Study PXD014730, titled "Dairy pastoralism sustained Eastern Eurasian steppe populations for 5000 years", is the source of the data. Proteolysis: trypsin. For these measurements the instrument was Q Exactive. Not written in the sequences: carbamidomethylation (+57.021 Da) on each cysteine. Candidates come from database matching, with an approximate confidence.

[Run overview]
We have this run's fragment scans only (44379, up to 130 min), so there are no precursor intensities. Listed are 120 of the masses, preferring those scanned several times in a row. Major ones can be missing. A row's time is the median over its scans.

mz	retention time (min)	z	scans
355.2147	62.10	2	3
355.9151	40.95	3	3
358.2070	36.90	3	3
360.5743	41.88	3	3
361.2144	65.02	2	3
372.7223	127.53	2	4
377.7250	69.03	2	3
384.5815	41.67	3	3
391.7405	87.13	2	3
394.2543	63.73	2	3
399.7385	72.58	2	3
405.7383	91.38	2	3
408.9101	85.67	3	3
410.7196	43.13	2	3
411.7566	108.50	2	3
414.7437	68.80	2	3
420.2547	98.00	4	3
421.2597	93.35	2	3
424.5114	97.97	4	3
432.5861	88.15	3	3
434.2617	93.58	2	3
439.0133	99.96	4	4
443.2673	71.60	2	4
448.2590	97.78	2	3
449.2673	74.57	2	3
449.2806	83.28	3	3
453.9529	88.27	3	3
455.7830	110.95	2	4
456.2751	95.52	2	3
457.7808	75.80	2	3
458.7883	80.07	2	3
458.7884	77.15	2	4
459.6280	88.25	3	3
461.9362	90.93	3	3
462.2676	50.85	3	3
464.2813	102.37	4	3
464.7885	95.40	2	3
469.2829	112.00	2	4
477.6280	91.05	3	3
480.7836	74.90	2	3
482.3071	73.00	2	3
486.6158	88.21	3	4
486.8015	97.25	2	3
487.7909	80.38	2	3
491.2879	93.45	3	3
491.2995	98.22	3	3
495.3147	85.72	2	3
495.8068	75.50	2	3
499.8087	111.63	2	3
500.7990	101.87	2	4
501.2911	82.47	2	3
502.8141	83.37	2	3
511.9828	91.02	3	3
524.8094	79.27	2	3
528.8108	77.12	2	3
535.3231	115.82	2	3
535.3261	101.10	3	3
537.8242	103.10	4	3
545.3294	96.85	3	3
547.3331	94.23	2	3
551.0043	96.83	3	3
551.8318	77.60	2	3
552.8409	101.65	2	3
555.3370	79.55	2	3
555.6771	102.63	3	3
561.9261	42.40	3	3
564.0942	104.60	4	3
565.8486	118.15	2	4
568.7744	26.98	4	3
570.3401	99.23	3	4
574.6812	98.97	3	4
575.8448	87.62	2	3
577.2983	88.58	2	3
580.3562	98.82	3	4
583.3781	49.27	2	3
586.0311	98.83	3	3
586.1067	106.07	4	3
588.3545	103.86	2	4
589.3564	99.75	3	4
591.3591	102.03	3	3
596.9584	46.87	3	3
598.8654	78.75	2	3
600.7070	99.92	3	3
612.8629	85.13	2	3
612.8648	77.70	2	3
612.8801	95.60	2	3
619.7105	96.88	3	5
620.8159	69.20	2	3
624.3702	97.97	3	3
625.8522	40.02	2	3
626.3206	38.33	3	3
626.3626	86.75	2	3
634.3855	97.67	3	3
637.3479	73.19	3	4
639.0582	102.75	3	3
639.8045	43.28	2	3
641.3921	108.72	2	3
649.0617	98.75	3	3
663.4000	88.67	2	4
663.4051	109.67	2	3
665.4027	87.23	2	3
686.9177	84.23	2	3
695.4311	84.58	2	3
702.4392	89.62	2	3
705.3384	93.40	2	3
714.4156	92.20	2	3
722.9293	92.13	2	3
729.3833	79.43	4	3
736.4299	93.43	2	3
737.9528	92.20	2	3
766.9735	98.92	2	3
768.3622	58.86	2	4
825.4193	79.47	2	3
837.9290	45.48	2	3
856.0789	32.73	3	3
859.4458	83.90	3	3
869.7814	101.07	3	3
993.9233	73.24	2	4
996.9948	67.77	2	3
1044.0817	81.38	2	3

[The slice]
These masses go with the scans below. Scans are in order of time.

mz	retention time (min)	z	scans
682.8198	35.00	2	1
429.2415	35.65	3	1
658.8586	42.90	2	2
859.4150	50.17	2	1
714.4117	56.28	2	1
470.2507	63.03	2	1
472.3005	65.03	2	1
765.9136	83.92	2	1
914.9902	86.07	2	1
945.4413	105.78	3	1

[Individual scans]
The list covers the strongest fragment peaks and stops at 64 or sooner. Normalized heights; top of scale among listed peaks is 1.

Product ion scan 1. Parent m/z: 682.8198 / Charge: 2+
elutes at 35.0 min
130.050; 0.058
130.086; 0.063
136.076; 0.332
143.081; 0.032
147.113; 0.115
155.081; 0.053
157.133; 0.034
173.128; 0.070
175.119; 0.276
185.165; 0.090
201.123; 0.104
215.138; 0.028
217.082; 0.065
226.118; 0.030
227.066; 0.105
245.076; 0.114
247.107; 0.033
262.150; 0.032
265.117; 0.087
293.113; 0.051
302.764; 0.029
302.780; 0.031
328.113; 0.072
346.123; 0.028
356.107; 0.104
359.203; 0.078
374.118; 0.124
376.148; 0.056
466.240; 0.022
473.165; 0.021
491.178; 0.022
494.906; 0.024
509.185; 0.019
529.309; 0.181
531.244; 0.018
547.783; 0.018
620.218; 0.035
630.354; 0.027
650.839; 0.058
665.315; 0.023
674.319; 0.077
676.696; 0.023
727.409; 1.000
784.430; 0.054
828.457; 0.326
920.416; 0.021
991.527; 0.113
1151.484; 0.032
Candidate peptides: {"EDEYTPTPAVSR": 0.99}
Ions assigned: 175.119 y_1+ +R, 262.150 y_2+ +S, 529.309 y_5+ +PAV, 630.354 y_6+ +T, 727.409 y_7+ +P, 828.457 y_8+ +T, 991.527 y_9+ +Y, 245.076 b_2+ +ED, 374.118 b_3+ +E, 227.066 b_2-H2O+, 356.107 b_3-H2O+, 620.218 b_5-H2O+, 217.082 a_2+, 346.123 a_3+, 247.107 internal-YT-H2O, 265.117 internal-YT, 293.113 internal-EY, 509.185 internal-DEYT, 136.076 immonium Y

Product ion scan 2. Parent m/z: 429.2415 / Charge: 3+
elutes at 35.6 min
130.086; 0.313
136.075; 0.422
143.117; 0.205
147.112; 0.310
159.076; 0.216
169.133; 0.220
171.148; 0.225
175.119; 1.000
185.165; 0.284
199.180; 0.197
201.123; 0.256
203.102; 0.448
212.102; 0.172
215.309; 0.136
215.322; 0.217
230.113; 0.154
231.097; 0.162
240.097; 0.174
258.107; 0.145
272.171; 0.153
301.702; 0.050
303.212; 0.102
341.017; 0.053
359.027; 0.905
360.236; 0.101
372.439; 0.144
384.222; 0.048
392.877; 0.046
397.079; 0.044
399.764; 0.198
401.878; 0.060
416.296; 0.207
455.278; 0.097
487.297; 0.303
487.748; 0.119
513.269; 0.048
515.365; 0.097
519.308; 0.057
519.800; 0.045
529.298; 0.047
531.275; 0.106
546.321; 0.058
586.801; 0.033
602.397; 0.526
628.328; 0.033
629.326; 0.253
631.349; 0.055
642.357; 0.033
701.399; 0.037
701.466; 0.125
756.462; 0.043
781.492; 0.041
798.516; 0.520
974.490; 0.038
Candidate peptides: {"TEQEPVSVLKR": 0.99}
Ions assigned: 175.119 y_1+ +R, 303.212 y_2+ +K, 416.296 y_3+ +L, 515.365 y_4+ +V, 602.397 y_5+ +S, 301.702 y_5++, 701.466 y_6+ +V, 798.516 y_7+ +P, 399.764 y_7++, 231.097 b_2+ +TE, 781.492 y_7-NH3+, 455.278 y_8-H2O++, 519.308 y_9-H2O++, 519.800 y_9-NH3++, 203.102 a_2+

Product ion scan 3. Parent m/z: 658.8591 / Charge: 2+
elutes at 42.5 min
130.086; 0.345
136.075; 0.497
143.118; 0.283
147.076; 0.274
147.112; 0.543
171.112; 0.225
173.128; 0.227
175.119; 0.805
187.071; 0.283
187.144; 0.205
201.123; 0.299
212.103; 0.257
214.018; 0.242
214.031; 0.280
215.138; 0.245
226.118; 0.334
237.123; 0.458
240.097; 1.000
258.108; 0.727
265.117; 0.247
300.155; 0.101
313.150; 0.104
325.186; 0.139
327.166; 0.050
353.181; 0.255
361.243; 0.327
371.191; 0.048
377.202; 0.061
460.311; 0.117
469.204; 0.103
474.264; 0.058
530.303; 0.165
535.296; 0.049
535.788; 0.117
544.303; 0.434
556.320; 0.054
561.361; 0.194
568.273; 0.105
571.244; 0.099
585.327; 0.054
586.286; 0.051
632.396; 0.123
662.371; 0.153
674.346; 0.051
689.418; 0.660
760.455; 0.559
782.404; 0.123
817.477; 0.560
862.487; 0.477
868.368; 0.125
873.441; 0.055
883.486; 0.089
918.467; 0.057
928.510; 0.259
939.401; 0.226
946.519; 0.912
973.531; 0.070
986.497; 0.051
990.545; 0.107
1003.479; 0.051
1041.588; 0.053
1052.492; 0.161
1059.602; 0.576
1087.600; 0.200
Candidate peptides: {"EQLEGAGATVTLK": 0.99}
Ions assigned: 147.112 y_1+ +K, 361.243 y_3+ +TL, 460.311 y_4+ +V, 561.361 y_5+ +T, 632.396 y_6+ +A, 689.418 y_7+ +G, 760.455 y_8+ +A, 817.477 y_9+ +G, 946.519 y_10+ +E, 1059.602 y_11+ +L, 530.303 y_11++, 258.108 b_2+ +EQ, 371.191 b_3+ +L, 130.086 y_1-NH3+, 928.510 y_10-H2O+, 1041.588 y_11-H2O+, 585.327 y_12-H2O++, 240.097 b_2-H2O+, 353.181 b_3-H2O+, 173.128 internal-TV-CO, 187.071 internal-EG, 187.144 internal-TL-CO, 201.123 internal-TV, 215.138 internal-TL, 300.155 internal-LEG

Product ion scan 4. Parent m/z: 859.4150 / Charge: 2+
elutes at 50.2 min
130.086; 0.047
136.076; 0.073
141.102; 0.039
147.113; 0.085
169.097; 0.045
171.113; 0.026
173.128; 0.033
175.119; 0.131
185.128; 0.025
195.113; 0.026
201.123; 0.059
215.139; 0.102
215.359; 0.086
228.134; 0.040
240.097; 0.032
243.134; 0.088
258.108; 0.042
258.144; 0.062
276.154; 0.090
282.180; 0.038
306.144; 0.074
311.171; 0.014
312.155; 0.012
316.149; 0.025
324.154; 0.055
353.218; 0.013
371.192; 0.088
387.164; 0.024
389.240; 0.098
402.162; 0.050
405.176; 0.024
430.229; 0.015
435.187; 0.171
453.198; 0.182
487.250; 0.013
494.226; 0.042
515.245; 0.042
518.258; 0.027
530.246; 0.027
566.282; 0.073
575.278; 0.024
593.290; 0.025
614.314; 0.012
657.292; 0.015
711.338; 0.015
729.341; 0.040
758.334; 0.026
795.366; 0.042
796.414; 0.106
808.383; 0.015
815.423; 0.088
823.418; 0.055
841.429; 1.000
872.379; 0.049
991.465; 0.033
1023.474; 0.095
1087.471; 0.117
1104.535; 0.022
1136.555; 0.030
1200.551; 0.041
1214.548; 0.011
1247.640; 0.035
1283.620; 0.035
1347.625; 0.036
Candidate peptides: {"IEQFLSQNTYM[Oxidation]AEK": 0.99}
Ions assigned: 147.113 y_1+ +K, 276.154 y_2+ +E, 494.226 y_4+ +M[Oxidation]A, 657.292 y_5+ +Y, 758.334 y_6+ +T, 872.379 y_7+ +N, 1087.471 y_9+ +SQ, 1200.551 y_10+ +L, 1347.625 y_11+ +F, 243.134 b_2+ +IE, 371.192 b_3+ +Q, 518.258 b_4+ +F, 130.086 y_1-NH3+, 258.144 y_2-H2O+, 430.229 y_4-CH4SO+, 593.290 y_5-CH4SO+, 808.383 y_7-CH4SO+, 1023.474 y_9-CH4SO+, 1136.555 y_10-CH4SO+, 1283.620 y_11-CH4SO+, 729.341 y_12-H2O++, 614.314 b_5-NH3+, 215.139 a_2+, 387.164 internal-EQF-H2O, 405.176 internal-EQF, 136.076 immonium Y

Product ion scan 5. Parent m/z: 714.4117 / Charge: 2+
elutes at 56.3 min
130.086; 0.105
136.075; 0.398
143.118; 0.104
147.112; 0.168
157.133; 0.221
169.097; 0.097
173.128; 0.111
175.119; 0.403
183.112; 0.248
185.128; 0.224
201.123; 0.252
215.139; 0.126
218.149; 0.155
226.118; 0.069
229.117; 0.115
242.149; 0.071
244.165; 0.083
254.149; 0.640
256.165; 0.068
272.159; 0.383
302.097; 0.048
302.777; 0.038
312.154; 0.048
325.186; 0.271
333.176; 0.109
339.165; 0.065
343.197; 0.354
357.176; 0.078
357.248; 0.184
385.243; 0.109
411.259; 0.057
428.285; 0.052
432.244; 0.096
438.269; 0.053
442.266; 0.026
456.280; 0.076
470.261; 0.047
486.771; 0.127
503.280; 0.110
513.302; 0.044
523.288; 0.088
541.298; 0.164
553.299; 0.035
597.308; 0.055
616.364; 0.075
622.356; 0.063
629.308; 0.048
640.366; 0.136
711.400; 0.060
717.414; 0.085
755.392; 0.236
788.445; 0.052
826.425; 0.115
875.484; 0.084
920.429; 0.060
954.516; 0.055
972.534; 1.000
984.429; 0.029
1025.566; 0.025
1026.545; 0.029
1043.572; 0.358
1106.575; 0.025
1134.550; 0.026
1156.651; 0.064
Candidate peptides: {"LSAIAPSATLAVDAK": 0.99}
Ions assigned: 147.112 y_1+ +K, 218.149 y_2+ +A, 333.176 y_3+ +D, 432.244 y_4+ +V, 503.280 y_5+ +A, 616.364 y_6+ +L, 717.414 y_7+ +T, 788.445 y_8+ +A, 875.484 y_9+ +S, 972.534 y_10+ +P, 486.771 y_10++, 1043.572 y_11+ +A, 1156.651 y_12+ +I, 201.123 b_2+ +LS, 272.159 b_3+ +A, 385.243 b_4+ +I, 456.280 b_5+ +A, 640.366 b_7+ +PS, 711.400 b_8+ +A, 130.086 y_1-NH3+, 954.516 y_10-H2O+, 1025.566 y_11-H2O+, 1026.545 y_11-NH3+, 183.112 b_2-H2O+, 254.149 b_3-H2O+, 438.269 b_5-H2O+, 622.356 b_7-H2O+, 173.128 a_2+, 244.165 a_3+, 357.248 a_4+, 428.285 a_5+, 157.133 internal-AI-CO, 169.097 internal-AP, 185.128 internal-AI, 215.139 internal-TL, 256.165 internal-AIA, 343.197 internal-SAIA, 357.176 internal-PSAT, 470.261 internal-PSATL, 541.298 internal-PSATLA

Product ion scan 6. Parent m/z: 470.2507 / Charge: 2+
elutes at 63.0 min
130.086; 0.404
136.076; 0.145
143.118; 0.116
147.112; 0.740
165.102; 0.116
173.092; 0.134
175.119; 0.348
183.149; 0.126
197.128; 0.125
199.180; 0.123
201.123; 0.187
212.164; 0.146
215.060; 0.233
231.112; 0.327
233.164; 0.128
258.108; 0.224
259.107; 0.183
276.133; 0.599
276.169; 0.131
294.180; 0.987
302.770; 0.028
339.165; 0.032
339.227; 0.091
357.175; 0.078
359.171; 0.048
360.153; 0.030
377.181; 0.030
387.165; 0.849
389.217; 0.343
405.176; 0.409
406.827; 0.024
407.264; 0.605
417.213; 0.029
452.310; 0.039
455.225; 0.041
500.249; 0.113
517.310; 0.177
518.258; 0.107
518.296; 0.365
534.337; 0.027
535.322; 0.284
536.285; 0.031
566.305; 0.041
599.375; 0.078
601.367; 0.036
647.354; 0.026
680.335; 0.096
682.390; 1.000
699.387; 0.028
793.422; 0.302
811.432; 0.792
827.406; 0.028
Candidate peptides: {"GAEFQLFK": 0.98}
Ions assigned: 147.112 y_1+ +K, 294.180 y_2+ +F, 407.264 y_3+ +L, 535.322 y_4+ +Q, 682.390 y_5+ +F, 811.432 y_6+ +E, 258.108 b_3+ +GAE, 405.176 b_4+ +F, 130.086 y_1-NH3+, 276.169 y_2-H2O+, 517.310 y_4-H2O+, 518.296 y_4-NH3+, 793.422 y_6-H2O+, 387.165 b_4-H2O+, 377.181 a_4+, 276.133 internal-FQ, 389.217 internal-FQL, 518.258 internal-EFQL, 536.285 internal-FQLF

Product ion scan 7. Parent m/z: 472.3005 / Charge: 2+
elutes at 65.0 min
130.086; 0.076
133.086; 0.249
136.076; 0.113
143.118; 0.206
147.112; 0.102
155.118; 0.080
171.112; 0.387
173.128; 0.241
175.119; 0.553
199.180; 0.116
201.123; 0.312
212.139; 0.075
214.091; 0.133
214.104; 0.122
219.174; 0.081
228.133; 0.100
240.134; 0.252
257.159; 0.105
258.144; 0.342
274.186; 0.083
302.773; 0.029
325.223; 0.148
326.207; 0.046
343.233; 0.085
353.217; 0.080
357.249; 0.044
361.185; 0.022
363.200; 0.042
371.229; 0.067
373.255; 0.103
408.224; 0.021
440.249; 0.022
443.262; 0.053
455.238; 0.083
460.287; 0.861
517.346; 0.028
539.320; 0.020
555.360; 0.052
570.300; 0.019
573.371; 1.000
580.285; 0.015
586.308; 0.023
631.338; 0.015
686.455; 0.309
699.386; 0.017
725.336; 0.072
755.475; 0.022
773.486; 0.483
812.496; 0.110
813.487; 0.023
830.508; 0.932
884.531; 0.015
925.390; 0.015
Candidate peptides: {"LGSLLSVVR": 0.99}
Ions assigned: 175.119 y_1+ +R, 274.186 y_2+ +V, 373.255 y_3+ +V, 460.287 y_4+ +S, 573.371 y_5+ +L, 686.455 y_6+ +L, 773.486 y_7+ +S, 830.508 y_8+ +G, 171.112 b_2+ +LG, 258.144 b_3+ +S, 371.229 b_4+ +L, 257.159 y_2-NH3+, 443.262 y_4-NH3+, 555.360 y_5-H2O+, 755.475 y_7-H2O+, 812.496 y_8-H2O+, 813.487 y_8-NH3+, 240.134 b_3-H2O+, 353.217 b_4-H2O+, 143.118 a_2+, 343.233 a_4+, 173.128 internal-SL-CO, 201.123 internal-SL

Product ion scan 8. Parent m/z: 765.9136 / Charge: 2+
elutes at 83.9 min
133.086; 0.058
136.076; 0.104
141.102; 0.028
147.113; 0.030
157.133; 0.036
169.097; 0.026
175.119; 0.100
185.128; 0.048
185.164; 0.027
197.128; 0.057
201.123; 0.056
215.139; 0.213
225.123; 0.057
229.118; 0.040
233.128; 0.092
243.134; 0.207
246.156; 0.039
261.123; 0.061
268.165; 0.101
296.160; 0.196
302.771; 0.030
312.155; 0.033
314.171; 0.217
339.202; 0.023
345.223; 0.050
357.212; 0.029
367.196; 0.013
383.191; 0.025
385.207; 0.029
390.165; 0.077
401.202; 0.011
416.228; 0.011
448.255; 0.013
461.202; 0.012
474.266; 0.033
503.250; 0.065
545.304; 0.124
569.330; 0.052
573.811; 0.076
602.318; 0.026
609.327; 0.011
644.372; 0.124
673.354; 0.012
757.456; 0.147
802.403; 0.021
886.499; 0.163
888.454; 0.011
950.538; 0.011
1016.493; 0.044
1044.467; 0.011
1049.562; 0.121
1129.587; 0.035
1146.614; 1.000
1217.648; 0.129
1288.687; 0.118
Candidate peptides: {"ELAAPYELVAEVAR": 0.99}
Ions assigned: 175.119 y_1+ +R, 246.156 y_2+ +A, 345.223 y_3+ +V, 474.266 y_4+ +E, 545.304 y_5+ +A, 644.372 y_6+ +V, 757.456 y_7+ +L, 886.499 y_8+ +E, 1049.562 y_9+ +Y, 1146.614 y_10+ +P, 573.811 y_10++, 1217.648 y_11+ +A, 609.327 y_11++, 1288.687 y_12+ +A, 243.134 b_2+ +EL, 314.171 b_3+ +A, 385.207 b_4+ +A, 1129.587 y_10-NH3+, 225.123 b_2-H2O+, 296.160 b_3-H2O+, 367.196 b_4-H2O+, 215.139 a_2+, 357.212 a_4+, 141.102 internal-AP-CO, 157.133 internal-LA-CO, 169.097 internal-AP, 185.128 internal-LA, 201.123 internal-EV-CO, 229.118 internal-EV, 233.128 internal-PY-CO, 261.123 internal-PY, 390.165 internal-PYE, 461.202 internal-APYE, 503.250 internal-PYEL, 602.318 internal-PYELV, 673.354 internal-PYELVA, 136.076 immonium Y

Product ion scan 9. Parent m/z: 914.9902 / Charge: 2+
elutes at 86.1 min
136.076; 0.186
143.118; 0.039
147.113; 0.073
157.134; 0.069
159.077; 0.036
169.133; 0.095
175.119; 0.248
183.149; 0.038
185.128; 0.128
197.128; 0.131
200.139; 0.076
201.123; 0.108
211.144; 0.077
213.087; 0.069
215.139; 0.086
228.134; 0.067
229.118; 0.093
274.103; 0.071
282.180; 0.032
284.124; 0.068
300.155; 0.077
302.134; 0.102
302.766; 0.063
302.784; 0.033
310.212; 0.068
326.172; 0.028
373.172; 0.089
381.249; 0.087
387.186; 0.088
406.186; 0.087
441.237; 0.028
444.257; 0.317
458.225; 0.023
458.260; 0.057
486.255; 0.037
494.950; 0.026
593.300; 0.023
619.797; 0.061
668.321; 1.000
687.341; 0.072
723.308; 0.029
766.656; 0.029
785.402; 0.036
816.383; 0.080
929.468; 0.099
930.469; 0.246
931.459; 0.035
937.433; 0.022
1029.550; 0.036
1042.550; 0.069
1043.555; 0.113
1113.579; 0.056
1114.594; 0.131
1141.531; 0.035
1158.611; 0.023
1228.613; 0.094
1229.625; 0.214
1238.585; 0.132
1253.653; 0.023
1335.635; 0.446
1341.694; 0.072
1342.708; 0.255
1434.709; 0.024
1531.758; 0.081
Candidate peptides: {"VSDAILDAILEQDPTAR via the M+2 peak": 0.90}
Ions assigned: 175.119 y_1+ +R, 444.257 y_4+ +PTA, 687.341 y_6+ +QD, 816.383 y_7+ +E, 929.468 y_8+ +L, 1042.550 y_9+ +I, 1113.579 y_10+ +A, 1228.613 y_11+ +D, 1341.694 y_12+ +L, 302.134 b_3+ +VSD, 373.172 b_4+ +A, 486.255 b_5+ +I, 785.402 b_8+ +LDA, 284.124 b_3-H2O+, 458.260 a_5+, 274.103 internal-SDA, 300.155 internal-DAI, 387.186 internal-SDAI, 930.469 y_8+ isotope, 1043.555 y_9+ isotope, 1229.625 y_11+ isotope, 1342.708 y_12+ isotope

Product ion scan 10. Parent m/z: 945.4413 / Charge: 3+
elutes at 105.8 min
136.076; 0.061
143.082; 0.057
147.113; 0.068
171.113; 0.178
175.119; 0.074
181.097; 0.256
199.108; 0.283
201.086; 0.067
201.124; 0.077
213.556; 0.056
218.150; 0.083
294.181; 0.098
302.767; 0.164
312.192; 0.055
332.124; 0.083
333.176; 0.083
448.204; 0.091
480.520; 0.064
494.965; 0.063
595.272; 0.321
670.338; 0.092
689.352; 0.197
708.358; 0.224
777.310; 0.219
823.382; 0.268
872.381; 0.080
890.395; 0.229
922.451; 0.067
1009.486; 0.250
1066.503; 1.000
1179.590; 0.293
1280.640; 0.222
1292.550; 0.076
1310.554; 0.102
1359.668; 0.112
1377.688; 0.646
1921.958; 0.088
Candidate peptides: {"AAEGTAM[Oxidation]ELFDSAFPTLGSVDIFDDAK": 0.99}
Ions assigned: 147.113 y_1+ +K, 218.150 y_2+ +A, 333.176 y_3+ +D, 448.204 y_4+ +D, 595.272 y_5+ +F, 708.358 y_6+ +I, 823.382 y_7+ +D, 922.451 y_8+ +V, 1009.486 y_9+ +S, 1066.503 y_10+ +G, 1179.590 y_11+ +L, 1280.640 y_12+ +T, 1377.688 y_13+ +P, 689.352 y_13++, 143.082 b_2+ +AA, 777.310 b_8+, 890.395 b_9+ +L, 1310.554 b_13+, 201.124 y_2-NH3+, 1359.668 y_13-H2O+, 872.381 b_9-H2O+, 1292.550 b_13-H2O+, 171.113 internal-LG, 181.097 internal-PT-H2O, 199.108 internal-PT, 201.086 internal-AE, 294.181 internal-PTL-H2O, 312.192 internal-PTL

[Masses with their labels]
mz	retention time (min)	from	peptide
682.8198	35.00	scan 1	EDEYTPTPAVSR
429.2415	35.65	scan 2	TEQEPVSVLKR
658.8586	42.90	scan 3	EQLEGAGATVTLK
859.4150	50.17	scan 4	IEQFLSQNTYM[Oxidation]AEK
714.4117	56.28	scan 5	LSAIAPSATLAVDAK
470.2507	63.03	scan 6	GAEFQLFK
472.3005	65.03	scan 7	LGSLLSVVR
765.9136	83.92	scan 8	ELAAPYELVAEVAR
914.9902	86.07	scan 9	VSDAILDAILEQDPTAR via the M+2 peak
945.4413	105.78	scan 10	AAEGTAM[Oxidation]ELFDSAFPTLGSVDIFDDAK